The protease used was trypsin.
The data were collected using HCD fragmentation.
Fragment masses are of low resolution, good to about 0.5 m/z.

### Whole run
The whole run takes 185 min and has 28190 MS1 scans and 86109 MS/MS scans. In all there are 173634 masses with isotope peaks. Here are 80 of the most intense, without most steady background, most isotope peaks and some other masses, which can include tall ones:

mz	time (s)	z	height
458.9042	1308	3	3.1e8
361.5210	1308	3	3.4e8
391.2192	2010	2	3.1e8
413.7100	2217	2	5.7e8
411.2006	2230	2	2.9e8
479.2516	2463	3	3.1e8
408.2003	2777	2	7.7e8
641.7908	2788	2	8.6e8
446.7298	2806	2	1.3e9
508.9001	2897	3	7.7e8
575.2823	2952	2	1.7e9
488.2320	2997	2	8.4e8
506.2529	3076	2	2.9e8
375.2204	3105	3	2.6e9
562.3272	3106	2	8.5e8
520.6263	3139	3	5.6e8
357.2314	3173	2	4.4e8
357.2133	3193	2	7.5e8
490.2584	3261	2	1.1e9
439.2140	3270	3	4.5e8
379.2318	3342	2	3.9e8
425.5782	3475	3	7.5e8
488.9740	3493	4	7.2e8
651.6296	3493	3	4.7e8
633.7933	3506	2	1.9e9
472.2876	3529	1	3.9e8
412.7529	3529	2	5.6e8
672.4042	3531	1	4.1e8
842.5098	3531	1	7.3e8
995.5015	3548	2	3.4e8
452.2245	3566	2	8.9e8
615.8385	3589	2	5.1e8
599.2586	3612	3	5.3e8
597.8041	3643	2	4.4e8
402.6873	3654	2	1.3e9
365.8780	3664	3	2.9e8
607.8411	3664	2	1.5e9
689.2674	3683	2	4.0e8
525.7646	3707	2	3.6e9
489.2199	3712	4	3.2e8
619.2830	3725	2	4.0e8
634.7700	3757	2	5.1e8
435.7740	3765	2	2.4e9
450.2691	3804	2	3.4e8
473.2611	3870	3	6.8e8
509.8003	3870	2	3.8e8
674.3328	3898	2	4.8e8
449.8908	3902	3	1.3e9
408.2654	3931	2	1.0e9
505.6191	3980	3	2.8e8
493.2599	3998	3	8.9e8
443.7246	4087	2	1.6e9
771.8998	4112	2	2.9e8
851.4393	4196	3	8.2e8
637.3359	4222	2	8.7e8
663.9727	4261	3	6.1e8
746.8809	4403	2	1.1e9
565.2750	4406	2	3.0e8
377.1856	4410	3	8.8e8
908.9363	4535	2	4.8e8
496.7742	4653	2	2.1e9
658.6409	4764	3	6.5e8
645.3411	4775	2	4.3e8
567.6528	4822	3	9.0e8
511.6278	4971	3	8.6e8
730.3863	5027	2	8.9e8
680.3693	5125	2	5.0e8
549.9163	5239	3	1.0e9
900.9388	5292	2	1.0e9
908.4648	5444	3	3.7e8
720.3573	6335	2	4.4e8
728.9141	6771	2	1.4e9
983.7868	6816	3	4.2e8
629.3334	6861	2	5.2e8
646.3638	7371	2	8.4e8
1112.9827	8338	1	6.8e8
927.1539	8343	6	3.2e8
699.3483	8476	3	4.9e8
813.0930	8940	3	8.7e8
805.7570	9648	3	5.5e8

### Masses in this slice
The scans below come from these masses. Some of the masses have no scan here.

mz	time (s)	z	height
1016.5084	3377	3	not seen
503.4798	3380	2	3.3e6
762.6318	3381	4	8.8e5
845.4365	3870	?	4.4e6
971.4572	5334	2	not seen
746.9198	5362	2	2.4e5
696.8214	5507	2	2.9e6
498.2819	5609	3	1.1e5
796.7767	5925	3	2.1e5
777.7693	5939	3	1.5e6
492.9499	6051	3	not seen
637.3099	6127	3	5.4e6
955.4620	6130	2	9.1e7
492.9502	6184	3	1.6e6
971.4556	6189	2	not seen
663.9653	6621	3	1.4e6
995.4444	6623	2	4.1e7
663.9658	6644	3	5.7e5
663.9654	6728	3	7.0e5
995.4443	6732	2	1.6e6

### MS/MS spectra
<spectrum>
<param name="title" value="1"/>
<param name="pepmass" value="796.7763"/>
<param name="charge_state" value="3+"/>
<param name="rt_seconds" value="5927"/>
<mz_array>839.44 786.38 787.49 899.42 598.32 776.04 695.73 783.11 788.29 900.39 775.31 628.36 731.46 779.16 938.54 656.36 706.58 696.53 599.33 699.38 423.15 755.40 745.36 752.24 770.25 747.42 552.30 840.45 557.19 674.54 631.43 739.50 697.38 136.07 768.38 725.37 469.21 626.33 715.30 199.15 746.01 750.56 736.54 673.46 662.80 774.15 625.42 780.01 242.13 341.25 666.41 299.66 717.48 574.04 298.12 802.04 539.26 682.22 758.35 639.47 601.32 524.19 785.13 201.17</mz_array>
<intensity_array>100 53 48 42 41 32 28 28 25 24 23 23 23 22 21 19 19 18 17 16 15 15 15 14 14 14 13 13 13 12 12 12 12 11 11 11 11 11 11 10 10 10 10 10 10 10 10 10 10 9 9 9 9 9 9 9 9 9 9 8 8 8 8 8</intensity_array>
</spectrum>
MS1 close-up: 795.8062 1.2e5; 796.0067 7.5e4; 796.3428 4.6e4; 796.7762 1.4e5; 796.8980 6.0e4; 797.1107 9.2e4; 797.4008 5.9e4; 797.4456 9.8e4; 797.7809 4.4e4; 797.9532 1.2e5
ID: LLSK[+57.0215]EPNPPIDEVISTPGVVAR, low / [+57.0215]-LLSKEPNPPIDEVISTPGVVAR, very low / LLSKE[+57.0215]PNPPIDEVISTPGVVAR, very low
The site of the modification is ambiguous.
Peaks accounted for, assuming the first: y6 = 598.32, y6(2+) = 299.66, y7 +T = 699.38, y8 +S = 786.38, y9 +I = 899.42, y15(2+) = 775.31, b5 = 628.36, b6 +P = 725.37, b7 +N = 839.44, b11(2+) = 631.43, b12(2+) +E = 695.73, b13(2+) +V = 745.36, b14(2+) +I = 802.04, y8-H2O = 768.38, b13-H2O(2+) = 736.54, a2 = 199.15, y6 iso1 = 599.33, b7 iso1 = 840.45, y9 iso1 = 900.39

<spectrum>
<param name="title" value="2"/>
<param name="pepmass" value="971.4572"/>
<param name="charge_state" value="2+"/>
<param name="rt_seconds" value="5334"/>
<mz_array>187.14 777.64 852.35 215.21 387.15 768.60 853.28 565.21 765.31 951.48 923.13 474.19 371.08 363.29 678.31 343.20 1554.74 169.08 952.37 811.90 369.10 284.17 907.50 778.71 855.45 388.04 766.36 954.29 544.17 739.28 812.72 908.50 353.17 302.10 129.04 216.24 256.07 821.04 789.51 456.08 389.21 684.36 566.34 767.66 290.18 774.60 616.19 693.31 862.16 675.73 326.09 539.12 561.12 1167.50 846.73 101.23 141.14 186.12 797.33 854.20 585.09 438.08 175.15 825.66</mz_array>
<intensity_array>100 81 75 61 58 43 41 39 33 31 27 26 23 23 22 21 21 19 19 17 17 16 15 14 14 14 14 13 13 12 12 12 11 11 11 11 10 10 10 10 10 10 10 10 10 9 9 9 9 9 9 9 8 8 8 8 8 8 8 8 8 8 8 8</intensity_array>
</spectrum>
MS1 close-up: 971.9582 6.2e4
ID: TISSPAW[+31.9898]SEVSSLSDSTR, high
Peaks accounted for: y1 +R = 175.15, y3 +ST = 363.29, y5 +SD = 565.21, y6 +L = 678.31, y7 +S = 765.31, y8 +S = 852.35, y9 +V = 951.48, y11 +SE = 1167.50, y12(2+) +W[+31.9898] = 693.31, y14(2+) +PA = 777.64, y15(2+) +S = 821.04, b2 +TI = 215.21, b3 +S = 302.10, b4 +S = 389.21, b3-H2O = 284.17, b4-H2O = 371.08, a2 = 187.14, y5 iso1 = 566.34, y7 iso1 = 766.36, y8 iso1 = 853.28, y9 iso1 = 952.37

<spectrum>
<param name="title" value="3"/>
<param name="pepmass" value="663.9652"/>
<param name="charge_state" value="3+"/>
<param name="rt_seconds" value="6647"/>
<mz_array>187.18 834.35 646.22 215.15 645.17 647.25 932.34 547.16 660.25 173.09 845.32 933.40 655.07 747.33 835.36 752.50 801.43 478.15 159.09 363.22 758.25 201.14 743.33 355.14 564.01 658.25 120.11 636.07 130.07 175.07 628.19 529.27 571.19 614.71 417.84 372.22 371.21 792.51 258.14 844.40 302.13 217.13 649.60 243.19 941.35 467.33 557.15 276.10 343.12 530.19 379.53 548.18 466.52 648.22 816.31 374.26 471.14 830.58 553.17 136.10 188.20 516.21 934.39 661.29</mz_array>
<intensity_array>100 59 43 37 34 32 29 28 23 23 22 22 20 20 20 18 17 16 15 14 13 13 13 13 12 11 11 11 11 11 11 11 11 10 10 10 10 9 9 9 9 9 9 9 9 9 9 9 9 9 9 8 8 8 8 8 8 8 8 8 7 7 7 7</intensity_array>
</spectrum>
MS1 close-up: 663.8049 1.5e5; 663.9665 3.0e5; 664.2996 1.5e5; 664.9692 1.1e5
Compared with scan 2, this peptide measures about 47.97 Da heavier. The peaks in common include that scan's b2, b3, y1 and y3. Moved by the same mass, divided by the ion's charge: that scan's y14(2+) to 801.43.
ID: TISSPAWSEVSSLS[+79.9663]DSTR, high
Peaks accounted for: y1 +R = 175.07, y2 +T = 276.10, y3 +S = 363.22, y4 +D = 478.15, y5 +S[+79.9663] = 645.17, y6 +L = 758.25, y7 +S = 845.32, y8 +S = 932.34, y9(2+) +V = 516.21, y14(2+) = 801.43, b2 +TI = 215.15, b3 +S = 302.13, b7 = 743.33, y2-H2O = 258.14, y5-H3PO4 = 547.16, y5-NH3 = 628.19, y6-H3PO4 = 660.25, y7-H3PO4 = 747.33, y8-H3PO4 = 834.35, y8-H3PO4(2+) = 417.84, b4-H2O = 371.21, b9-H2O(2+) = 471.14, a2 = 187.18, a6 = 529.27, precursor-H2O(3+) = 658.25, W immonium = 159.09, y5-H3PO4 iso1 = 548.18, y6-H3PO4 iso1 = 661.29, y8-H3PO4 iso1 = 835.36

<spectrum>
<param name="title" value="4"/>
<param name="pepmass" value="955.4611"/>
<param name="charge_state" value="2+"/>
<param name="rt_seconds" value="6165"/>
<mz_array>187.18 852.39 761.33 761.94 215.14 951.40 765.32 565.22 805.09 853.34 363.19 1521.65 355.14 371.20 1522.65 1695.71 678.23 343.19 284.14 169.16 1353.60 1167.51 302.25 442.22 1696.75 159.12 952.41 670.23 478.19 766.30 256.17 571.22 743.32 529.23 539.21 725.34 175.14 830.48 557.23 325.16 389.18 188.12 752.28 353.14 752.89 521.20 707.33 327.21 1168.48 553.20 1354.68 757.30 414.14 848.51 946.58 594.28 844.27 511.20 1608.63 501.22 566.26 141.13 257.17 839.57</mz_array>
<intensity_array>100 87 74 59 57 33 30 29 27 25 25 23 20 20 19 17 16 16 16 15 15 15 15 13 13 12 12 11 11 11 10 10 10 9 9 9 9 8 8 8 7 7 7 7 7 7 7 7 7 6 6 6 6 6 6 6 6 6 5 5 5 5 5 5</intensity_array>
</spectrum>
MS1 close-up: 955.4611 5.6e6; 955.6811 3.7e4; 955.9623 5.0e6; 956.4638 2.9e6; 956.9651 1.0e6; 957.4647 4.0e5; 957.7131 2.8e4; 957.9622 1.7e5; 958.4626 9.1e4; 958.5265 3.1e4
Compared with scan 2, this peptide measures about 31.99 Da lighter. The peaks in common include scan 2's y1, y3, y5, y6, y7, y8, y9 and y11. Moved by the same mass, divided by the ion's charge: that scan's y14(2+) to 761.33, y15(2+) to 805.09.
ID: TISSPAWSEVSSLSDSTR, very high
Peaks accounted for: y1 +R = 175.14, y3 +ST = 363.19, y4 +D = 478.19, y5 +S = 565.22, y6 +L = 678.23, y7 +S = 765.32, y8 +S = 852.39, y9 +V = 951.40, y11 +SE = 1167.51, y12 +W = 1353.60, y14 +PA = 1521.65, y14(2+) = 761.33, y15 +S = 1608.63, y15(2+) = 805.09, y16 +S = 1695.71, y16(2+) = 848.51, b2 +TI = 215.14, b3 +S = 302.25, b4 +S = 389.18, b6 +PA = 557.23, b7 +W = 743.32, b8 +S = 830.48, y14-H2O(2+) = 752.28, y16-H2O(2+) = 839.57, b3-H2O = 284.14, b4-H2O = 371.20, b6-H2O = 539.21, b7-H2O = 725.34, a2 = 187.18, a6 = 529.23, precursor-H2O(2+) = 946.58, W immonium = 159.12, y5 iso1 = 566.26, y7 iso1 = 766.30, y8 iso1 = 853.34, y9 iso1 = 952.41, y11 iso1 = 1168.48, y12 iso1 = 1354.68, y14 iso1 = 1522.65, y16 iso1 = 1696.75

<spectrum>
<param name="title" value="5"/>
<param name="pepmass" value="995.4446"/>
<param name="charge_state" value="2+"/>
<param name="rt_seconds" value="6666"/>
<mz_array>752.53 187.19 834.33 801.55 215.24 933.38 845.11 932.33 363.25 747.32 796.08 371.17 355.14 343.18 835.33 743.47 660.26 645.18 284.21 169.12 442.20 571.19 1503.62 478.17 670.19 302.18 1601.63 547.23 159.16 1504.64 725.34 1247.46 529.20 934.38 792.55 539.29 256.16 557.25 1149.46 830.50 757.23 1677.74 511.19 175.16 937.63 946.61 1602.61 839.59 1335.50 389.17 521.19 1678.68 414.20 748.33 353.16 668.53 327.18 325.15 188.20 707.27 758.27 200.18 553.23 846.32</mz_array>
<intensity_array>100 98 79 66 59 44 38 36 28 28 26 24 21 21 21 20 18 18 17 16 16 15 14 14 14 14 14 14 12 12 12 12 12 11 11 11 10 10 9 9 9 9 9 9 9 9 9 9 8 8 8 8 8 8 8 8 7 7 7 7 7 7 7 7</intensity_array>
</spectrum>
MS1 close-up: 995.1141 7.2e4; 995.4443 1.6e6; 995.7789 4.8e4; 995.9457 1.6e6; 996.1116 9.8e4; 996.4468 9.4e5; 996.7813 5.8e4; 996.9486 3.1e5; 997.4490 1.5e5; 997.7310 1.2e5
Same neutral mass as scan 3, in a different charge state and at about the same time. Recurring here: that scan's b3, b7, y1, y3, y4, y5, y8 and y14(2+).
ID: TISSPAWSEVSSLS[+79.9663]DSTR, high
Peaks accounted for: y1 +R = 175.16, y3 +ST = 363.25, y4 +D = 478.17, y5 +S[+79.9663] = 645.18, y8 +SSL = 932.33, y11 +SEV = 1247.46, y14 +PAW = 1601.63, y14(2+) = 801.55, b2 +TI = 215.24, b3 +S = 302.18, b4 +S = 389.17, b6 +PA = 557.25, b7 +W = 743.47, b8 +S = 830.50, y5-H3PO4 = 547.23, y6-H3PO4 = 660.26, y7-H3PO4 = 747.32, y8-H3PO4 = 834.33, y9-H3PO4 = 933.38, y11-H3PO4 = 1149.46, y12-H3PO4 = 1335.50, y12-H3PO4(2+) = 668.53, y14-H3PO4 = 1503.62, y14-H3PO4(2+) = 752.53, y14-H2O(2+) = 792.55, y15-H3PO4(2+) = 796.08, y16-H3PO4 = 1677.74, y16-H3PO4(2+) = 839.59, b3-H2O = 284.21, b4-H2O = 371.17, b6-H2O = 539.29, b7-H2O = 725.34, a2 = 187.19, a6 = 529.20, y7 or y15(2+) = 845.11, precursor-H3PO4(2+) = 946.61, W immonium = 159.16, y7-H3PO4 iso1 = 748.33, y8-H3PO4 iso1 = 835.33, y9-H3PO4 iso1 = 934.38, y14 iso1 = 1602.61, y16-H3PO4 iso1 = 1678.68

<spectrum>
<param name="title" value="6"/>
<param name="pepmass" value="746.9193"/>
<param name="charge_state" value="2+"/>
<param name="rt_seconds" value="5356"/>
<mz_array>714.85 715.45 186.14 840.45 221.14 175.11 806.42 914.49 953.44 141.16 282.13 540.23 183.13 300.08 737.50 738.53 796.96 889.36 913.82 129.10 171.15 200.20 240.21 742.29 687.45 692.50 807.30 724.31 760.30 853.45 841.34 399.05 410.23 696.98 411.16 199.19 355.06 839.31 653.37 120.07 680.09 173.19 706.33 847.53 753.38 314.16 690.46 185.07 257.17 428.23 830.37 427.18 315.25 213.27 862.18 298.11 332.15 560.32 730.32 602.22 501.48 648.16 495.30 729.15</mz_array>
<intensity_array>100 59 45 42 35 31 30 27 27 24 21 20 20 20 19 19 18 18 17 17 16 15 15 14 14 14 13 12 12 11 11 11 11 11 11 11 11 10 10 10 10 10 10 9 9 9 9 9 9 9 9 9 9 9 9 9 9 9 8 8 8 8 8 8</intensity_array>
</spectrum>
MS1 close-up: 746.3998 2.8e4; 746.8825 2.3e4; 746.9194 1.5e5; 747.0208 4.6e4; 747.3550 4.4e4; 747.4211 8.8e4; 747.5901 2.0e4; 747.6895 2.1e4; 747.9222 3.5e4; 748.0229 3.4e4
ID: K[+57.0215]AGLLFGM[+15.9949]GLSGIR, moderate
Peaks accounted for: y1 +R = 175.11, y6 = 602.22, y8 +GM[+15.9949] = 806.42, y9 +F = 953.44, b2 +K[+57.0215]A = 257.17, b3 +G = 314.16, b4 +L = 427.18, b5 +L = 540.23, b6 +F = 687.45, b2-NH3 = 240.21, b4-NH3 = 410.23, F immonium = 120.07, y8 iso1 = 807.30

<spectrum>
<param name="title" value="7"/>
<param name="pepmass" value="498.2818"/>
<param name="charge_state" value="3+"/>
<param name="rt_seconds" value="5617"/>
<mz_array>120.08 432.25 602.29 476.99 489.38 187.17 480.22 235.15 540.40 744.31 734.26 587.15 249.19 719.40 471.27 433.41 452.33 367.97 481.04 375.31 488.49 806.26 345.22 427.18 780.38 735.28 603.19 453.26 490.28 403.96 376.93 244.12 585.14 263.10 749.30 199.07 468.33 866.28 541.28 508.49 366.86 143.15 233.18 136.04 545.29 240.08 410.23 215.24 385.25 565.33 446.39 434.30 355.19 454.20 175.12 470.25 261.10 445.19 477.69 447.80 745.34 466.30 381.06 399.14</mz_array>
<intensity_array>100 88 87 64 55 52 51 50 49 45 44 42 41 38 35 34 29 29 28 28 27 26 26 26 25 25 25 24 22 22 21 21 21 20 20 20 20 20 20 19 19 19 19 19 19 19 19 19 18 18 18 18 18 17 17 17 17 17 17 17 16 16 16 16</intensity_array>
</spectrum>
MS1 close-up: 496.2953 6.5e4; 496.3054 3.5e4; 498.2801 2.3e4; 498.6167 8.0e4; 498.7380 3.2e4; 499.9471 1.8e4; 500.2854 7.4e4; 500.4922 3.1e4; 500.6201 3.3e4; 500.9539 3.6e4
ID: K[+57.0215]AGLLFGM[+15.9949]GLSGIR, low / [+57.0215]-KAGLLFGM[+15.9949]GLSGIR, very low
The site of the modification is ambiguous.
Peaks accounted for, assuming the first: y1 +R = 175.12, y3 +GI = 345.22, y4 +S = 432.25, y5 +L = 545.29, y6 +G = 602.29, y7 +M[+15.9949] = 749.30, y7(2+) = 375.31, y8 +G = 806.26, y8(2+) = 403.96, y9(2+) +F = 476.99, b4 = 427.18, b5 +L = 540.40, b7 +FG = 744.31, b8(2+) +M[+15.9949] = 446.39, b2-NH3 = 240.08, b4-NH3 = 410.23, F immonium = 120.08, y4 iso1 = 433.41, b5 iso1 = 541.28, b7 iso1 = 745.34

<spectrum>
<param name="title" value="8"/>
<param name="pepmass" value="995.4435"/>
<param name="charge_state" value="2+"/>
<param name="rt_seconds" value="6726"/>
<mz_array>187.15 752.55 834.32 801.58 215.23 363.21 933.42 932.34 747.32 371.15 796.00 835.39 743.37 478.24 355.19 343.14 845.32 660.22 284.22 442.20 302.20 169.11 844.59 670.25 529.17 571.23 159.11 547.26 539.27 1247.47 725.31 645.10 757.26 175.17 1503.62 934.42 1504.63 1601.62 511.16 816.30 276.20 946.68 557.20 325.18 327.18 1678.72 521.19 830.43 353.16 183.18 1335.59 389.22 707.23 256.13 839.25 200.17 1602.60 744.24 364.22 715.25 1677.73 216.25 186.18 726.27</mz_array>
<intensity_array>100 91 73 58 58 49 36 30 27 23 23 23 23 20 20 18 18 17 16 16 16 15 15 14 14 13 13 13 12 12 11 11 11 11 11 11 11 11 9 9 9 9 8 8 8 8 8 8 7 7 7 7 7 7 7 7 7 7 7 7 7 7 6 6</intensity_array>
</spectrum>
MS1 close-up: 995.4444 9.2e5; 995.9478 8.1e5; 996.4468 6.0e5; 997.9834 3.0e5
Same neutral mass as scan 3, at another charge. The peaks in common include that scan's y1, y2, y3, y4, y5, y7, y8 and y14(2+).
ID: TISSPAWSEVSSLS[+79.9663]DSTR, very high
Peaks accounted for: y1 +R = 175.17, y2 +T = 276.20, y3 +S = 363.21, y4 +D = 478.24, y5 +S[+79.9663] = 645.10, y7 +SL = 845.32, y8 +S = 932.34, y11 +SEV = 1247.47, y13 +AW = 1504.63, y14 +P = 1601.62, y14(2+) = 801.58, b2 +TI = 215.23, b3 +S = 302.20, b4 +S = 389.22, b6 +PA = 557.20, b7 +W = 743.37, b8 +S = 830.43, y5-H3PO4 = 547.26, y6-H3PO4 = 660.22, y7-H3PO4 = 747.32, y8-H3PO4 = 834.32, y9-H3PO4 = 933.42, y12-H3PO4 = 1335.59, y14-H3PO4 = 1503.62, y14-H3PO4(2+) = 752.55, y15-H3PO4(2+) = 796.00, y16-H3PO4 = 1677.73, y16-H3PO4(2+) = 839.25, b3-H2O = 284.22, b4-H2O = 371.15, b6-H2O = 539.27, b7-H2O = 725.31, a2 = 187.15, a7 = 715.25, precursor-H3PO4(2+) = 946.68, W immonium = 159.11, y3 iso1 = 364.22, b7-H2O iso1 = 726.27, b7 iso1 = 744.24, y8-H3PO4 iso1 = 835.39, y9-H3PO4 iso1 = 934.42, y14 iso1 = 1602.60, y16-H3PO4 iso1 = 1678.72

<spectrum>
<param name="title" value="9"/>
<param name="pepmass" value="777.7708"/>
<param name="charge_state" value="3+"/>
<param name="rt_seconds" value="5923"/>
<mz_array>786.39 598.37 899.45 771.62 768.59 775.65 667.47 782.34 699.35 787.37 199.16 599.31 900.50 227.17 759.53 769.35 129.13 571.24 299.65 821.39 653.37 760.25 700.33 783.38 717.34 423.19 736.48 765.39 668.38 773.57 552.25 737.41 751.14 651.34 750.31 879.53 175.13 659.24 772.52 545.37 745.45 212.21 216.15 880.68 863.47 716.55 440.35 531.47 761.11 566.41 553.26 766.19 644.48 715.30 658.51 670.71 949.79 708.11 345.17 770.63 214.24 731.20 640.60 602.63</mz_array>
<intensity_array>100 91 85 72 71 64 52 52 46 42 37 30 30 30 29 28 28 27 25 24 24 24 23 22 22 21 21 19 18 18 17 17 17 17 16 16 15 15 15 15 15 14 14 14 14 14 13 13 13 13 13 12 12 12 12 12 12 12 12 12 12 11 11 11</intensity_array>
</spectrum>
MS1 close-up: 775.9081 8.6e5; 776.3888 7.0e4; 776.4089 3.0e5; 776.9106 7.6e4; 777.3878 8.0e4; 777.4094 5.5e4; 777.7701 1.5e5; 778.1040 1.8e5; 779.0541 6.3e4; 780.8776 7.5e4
ID: LLSKEPNPPIDEVISTPGVVAR, very high
Peaks accounted for: y1 +R = 175.13, y3 +VA = 345.17, y6 +PGV = 598.37, y6(2+) = 299.65, y7 +T = 699.35, y8 +S = 786.39, y9 +I = 899.45, y15(2+) = 775.65, b2 +LL = 227.17, b5 +SKE = 571.24, b7 +PN = 782.34, b8 +P = 879.53, b8(2+) = 440.35, b10(2+) +PI = 545.37, b12(2+) +DE = 667.47, b13(2+) +V = 717.34, b14(2+) +I = 773.57, b6-NH3 = 651.34, b7-NH3 = 765.39, a2 = 199.16, precursor-H2O(3+) = 771.62, y6 iso1 = 599.31, y7 iso1 = 700.33, b7 iso1 = 783.38, y8 iso1 = 787.37, y9 iso1 = 900.50

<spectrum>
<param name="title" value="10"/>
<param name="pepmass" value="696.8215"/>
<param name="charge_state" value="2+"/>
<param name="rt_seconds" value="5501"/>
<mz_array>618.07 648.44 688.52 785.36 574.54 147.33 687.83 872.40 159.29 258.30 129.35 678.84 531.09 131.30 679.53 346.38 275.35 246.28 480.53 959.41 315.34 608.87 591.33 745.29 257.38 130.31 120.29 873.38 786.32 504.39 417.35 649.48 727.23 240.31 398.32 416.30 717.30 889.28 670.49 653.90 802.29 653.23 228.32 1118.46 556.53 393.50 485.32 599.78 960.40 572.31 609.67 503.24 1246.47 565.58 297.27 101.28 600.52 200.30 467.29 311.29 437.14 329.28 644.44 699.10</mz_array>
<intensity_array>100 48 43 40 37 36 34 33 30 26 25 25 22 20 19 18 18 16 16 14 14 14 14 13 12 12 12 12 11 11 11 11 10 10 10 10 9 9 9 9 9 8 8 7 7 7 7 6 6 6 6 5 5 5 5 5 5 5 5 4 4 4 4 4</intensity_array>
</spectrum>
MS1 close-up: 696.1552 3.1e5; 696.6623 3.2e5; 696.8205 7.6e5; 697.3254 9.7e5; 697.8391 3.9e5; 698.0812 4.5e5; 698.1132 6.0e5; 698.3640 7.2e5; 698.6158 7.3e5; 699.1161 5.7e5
ID: SASSTSSHGSSAAQK, very high
Peaks accounted for: y1 +K = 147.33, y2 +Q = 275.35, y3 +A = 346.38, y4 +A = 417.35, y5 +S = 504.39, y6 +S = 591.33, y7 +G = 648.44, y8 +H = 785.36, y8(2+) = 393.50, y9 +S = 872.40, y9(2+) = 437.14, y10 +S = 959.41, y10(2+) = 480.53, y11(2+) +T = 531.09, y12(2+) +S = 574.54, y13(2+) +S = 618.07, b2 +SA = 159.29, b3 +S = 246.28, b8 = 745.29, b9 +G = 802.29, b10 +S = 889.28, b13 +SAA = 1118.46, b14 +Q = 1246.47, y2-H2O = 257.38, y2-NH3 = 258.30, y3-NH3 = 329.28, y12-H2O(2+) = 565.58, y14-H2O(2+) = 644.44, b3-H2O = 228.32, b4-H2O = 315.34, b5-H2O = 416.30, b6-H2O = 503.24, a2 = 131.30, precursor-H2O(2+) = 687.83, y7 iso1 = 649.48, y8 iso1 = 786.32, y9 iso1 = 873.38, y10 iso1 = 960.40

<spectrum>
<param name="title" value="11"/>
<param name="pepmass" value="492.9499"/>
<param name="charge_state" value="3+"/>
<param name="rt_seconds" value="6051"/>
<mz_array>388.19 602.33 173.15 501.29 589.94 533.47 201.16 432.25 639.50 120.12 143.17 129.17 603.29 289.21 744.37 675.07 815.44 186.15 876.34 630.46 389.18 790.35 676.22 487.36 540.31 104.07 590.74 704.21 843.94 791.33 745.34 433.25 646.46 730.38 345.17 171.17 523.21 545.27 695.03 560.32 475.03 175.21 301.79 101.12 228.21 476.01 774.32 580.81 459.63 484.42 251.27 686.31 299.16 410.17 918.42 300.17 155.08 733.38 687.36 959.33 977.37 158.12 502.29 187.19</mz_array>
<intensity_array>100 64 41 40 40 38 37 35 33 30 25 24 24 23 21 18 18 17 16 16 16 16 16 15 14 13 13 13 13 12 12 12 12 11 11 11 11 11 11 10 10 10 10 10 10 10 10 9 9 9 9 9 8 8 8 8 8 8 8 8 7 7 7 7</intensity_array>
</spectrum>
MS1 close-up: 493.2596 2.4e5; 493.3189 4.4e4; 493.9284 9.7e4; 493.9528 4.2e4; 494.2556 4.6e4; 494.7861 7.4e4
ID: K[+57.0215]AGLLFGMGLSGIR, moderate / [+57.0215]-KAGLLFGMGLSGIR, very low
The site of the modification is ambiguous.
Peaks accounted for, assuming the first: y1 +R = 175.21, y3 +GI = 345.17, y3(2+) = 173.15, y4 +S = 432.25, y5 +L = 545.27, y6 +G = 602.33, y6(2+) = 301.79, y7 +M = 733.38, y8 +G = 790.35, y13(2+) = 646.46, b2(2+) +K[+57.0215]A = 129.17, b5 +GLL = 540.31, b7 +FG = 744.37, b4-NH3 = 410.17, b10(2+) or b5-NH3 = 523.21, M immonium = 104.07, F immonium = 120.12, y4 iso1 = 433.25, y6 iso1 = 603.29, b7 iso1 = 745.34

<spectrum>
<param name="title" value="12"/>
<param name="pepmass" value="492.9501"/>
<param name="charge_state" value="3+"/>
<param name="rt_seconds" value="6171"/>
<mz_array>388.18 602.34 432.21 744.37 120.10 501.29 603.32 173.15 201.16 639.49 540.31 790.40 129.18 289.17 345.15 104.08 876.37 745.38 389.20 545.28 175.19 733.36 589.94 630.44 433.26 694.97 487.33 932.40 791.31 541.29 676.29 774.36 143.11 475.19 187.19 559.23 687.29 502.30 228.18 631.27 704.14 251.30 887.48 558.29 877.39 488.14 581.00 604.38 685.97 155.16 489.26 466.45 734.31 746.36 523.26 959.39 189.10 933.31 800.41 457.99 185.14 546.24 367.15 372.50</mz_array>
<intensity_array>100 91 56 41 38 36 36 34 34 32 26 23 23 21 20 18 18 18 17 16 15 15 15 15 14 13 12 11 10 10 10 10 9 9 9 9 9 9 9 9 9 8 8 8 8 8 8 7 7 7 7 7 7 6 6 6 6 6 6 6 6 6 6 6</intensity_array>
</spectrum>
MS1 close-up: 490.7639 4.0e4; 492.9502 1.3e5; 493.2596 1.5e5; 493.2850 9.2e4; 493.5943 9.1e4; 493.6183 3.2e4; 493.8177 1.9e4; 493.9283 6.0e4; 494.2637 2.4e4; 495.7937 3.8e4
ID: none found

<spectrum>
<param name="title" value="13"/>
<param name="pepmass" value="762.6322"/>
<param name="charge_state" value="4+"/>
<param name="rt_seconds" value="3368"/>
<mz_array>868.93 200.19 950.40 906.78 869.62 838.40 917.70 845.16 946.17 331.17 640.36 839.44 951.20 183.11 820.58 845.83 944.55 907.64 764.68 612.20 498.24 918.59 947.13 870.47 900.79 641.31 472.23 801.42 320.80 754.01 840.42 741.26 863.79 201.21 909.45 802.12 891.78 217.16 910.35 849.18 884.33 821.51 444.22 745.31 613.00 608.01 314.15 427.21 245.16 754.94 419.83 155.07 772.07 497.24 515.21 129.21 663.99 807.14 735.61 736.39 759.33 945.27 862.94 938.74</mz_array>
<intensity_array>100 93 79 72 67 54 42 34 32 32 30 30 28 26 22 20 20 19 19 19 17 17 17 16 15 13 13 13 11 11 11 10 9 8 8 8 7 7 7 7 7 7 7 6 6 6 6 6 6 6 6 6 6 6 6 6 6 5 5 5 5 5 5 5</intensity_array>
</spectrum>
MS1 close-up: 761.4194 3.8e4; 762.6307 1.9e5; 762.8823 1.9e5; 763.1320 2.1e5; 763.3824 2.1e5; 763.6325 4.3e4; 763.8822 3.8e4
ID: AQMLANQSK[+57.0215]QGPPPSEKEC[+57.0215]APTPAPVTR, moderate
Peaks accounted for: y4 = 472.23, y6 +PA = 640.36, y6(2+) = 320.80, y7 +T = 741.26, y8 +P = 838.40, y8(2+) = 419.83, y9 +A = 909.45, y12(2+) +KEC[+57.0215] = 663.99, y14(2+) +SE = 772.07, y15(2+) +P = 820.58, y17(2+) +PP = 917.70, y18(2+) +G = 946.17, y21(3+) +SK[+57.0215]Q = 764.68, y23(3+) +NQ = 845.16, y25(3+) +LA = 906.78, y26(3+) +M = 950.40, b2 +AQ = 200.19, b3 +M = 331.17, b4 +L = 444.22, b11(2+) = 608.01, b2-NH3 = 183.11, b3-NH3 = 314.15, b4-NH3 = 427.21, b5-H2O = 497.24, b5-NH3 = 498.24, y17(3+) or b6-NH3 = 612.20, y16(2+) or y24(3+) = 868.93, y6 iso1 = 641.31, y8 iso1 = 839.44

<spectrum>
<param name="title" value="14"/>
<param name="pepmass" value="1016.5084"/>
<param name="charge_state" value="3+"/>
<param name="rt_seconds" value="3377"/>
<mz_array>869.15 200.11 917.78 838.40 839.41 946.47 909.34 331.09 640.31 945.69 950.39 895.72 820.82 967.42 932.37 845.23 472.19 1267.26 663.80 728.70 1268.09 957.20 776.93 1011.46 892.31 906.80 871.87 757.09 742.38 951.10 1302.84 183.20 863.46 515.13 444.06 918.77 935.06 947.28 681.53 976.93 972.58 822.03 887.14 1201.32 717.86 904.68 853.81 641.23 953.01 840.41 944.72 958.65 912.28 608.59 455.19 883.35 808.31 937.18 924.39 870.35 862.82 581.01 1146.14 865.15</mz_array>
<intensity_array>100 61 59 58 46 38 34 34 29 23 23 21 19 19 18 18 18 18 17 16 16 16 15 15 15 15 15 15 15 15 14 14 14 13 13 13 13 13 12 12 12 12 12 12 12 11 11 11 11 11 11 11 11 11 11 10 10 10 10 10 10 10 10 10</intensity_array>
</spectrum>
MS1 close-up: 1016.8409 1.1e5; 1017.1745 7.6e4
ID: AQMLANQSK[+57.0215]QGPPPSEKEC[+57.0215]APTPAPVTR, moderate
Peaks accounted for: y4 = 472.19, y6 +PA = 640.31, y8 +PT = 838.40, y9 +A = 909.34, y12(2+) +KEC[+57.0215] = 663.80, y15(2+) +PSE = 820.82, y16(2+) +P = 869.15, y17(2+) +P = 917.78, y18(2+) +G = 946.47, y21(2+) +SK[+57.0215]Q = 1146.14, y23(2+) +NQ = 1267.26, y24(2+) +A = 1302.84, y26(3+) +ML = 950.39, b2 +AQ = 200.11, b3 +M = 331.09, b4 +L = 444.06, b9-H2O = 1011.46, y4-NH3 or y9(2+) = 455.19, y6 iso1 = 641.23

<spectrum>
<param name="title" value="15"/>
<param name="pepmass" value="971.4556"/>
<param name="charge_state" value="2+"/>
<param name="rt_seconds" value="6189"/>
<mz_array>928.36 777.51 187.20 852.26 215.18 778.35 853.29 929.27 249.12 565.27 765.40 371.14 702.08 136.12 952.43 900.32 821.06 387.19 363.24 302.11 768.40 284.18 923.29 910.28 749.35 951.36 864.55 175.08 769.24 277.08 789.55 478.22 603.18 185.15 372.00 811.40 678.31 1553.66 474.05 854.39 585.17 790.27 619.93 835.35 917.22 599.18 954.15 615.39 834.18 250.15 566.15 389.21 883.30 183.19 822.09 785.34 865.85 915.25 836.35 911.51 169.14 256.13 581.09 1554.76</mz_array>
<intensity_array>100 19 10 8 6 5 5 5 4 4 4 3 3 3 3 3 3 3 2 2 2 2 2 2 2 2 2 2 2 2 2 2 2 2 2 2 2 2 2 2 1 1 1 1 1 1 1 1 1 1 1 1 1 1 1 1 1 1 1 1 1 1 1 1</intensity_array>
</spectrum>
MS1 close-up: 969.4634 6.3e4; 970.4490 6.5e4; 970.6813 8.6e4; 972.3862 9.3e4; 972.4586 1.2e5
The same precursor as scan 2, but 14 min later. The peaks in common include that scan's b2, b3, y3, y5, y6, y7, y14(2+) and y15(2+).
ID: TISSPAW[+31.9898]SEVSSLSDSTR, high
Peaks accounted for: y3 +STR = 363.24, y4 +D = 478.22, y5 +S = 565.27, y6 +L = 678.31, y7 +S = 765.40, y14(2+) = 777.51, y15(2+) +S = 821.06, b2 +TI = 215.18, b3 +S = 302.11, y14-H2O(2+) = 768.40, b3-H2O = 284.18, b4-H2O = 371.14, a2 = 187.20, y5 iso1 = 566.15

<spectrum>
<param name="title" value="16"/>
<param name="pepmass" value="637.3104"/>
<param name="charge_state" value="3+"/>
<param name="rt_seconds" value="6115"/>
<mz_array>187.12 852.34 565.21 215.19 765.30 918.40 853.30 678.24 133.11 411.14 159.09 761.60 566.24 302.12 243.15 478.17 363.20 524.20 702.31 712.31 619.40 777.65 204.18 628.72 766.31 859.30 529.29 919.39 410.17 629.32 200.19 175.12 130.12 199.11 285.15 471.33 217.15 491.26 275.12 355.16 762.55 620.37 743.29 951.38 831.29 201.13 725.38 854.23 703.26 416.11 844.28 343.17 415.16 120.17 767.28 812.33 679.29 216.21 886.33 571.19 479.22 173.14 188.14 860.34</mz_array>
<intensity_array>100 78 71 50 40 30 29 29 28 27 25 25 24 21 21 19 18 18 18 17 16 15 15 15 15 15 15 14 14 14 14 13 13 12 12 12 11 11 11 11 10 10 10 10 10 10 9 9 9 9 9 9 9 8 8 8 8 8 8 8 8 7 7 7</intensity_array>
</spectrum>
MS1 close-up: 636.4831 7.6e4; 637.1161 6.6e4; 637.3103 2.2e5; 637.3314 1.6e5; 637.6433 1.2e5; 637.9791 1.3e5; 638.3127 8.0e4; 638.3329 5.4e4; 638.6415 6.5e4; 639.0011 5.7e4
The same neutral mass as scan 4, in a different charge state. The peaks in common include scan 4's y3, y4, y5, y6, y7, y8, y9 and y14(2+).
ID: TISSPAWSEVSSLSDSTR, very high
Peaks accounted for: y1 +R = 175.12, y3 +ST = 363.20, y4 +D = 478.17, y5 +S = 565.21, y6 +L = 678.24, y7 +S = 765.30, y8 +S = 852.34, y9 +V = 951.38, y14(2+) = 761.60, b2 +TI = 215.19, b3 +S = 302.12, b7 = 743.29, b8-H2O = 812.33, b9-H2O(2+) = 471.33, a2 = 187.12, a6 = 529.29, W immonium = 159.09, y4 iso1 = 479.22, y5 iso1 = 566.24, y6 iso1 = 679.29, y7 iso1 = 766.31, y8 iso1 = 853.30

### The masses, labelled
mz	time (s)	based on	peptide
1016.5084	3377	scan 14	AQMLANQSK[+57.0215]QGPPPSEKEC[+57.0215]APTPAPVTR (uncertain)
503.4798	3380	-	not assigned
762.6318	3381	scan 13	AQMLANQSK[+57.0215]QGPPPSEKEC[+57.0215]APTPAPVTR (uncertain)
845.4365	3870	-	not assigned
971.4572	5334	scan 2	TISSPAW[+31.9898]SEVSSLSDSTR
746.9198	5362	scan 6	K[+57.0215]AGLLFGM[+15.9949]GLSGIR (uncertain)
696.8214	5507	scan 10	SASSTSSHGSSAAQK
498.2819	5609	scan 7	K[+57.0215]AGLLFGM[+15.9949]GLSGIR (uncertain)
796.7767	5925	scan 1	LLSK[+57.0215]EPNPPIDEVISTPGVVAR (uncertain)
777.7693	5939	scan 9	LLSKEPNPPIDEVISTPGVVAR
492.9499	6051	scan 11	K[+57.0215]AGLLFGMGLSGIR (uncertain)
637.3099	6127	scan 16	TISSPAWSEVSSLSDSTR
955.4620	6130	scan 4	TISSPAWSEVSSLSDSTR
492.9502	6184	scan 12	not assigned
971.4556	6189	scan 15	TISSPAW[+31.9898]SEVSSLSDSTR
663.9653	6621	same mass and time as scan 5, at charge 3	TISSPAWSEVSSLS[+79.9663]DSTR
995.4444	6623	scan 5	TISSPAWSEVSSLS[+79.9663]DSTR
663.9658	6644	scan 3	TISSPAWSEVSSLS[+79.9663]DSTR
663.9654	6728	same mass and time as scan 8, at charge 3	TISSPAWSEVSSLS[+79.9663]DSTR
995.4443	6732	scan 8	TISSPAWSEVSSLS[+79.9663]DSTR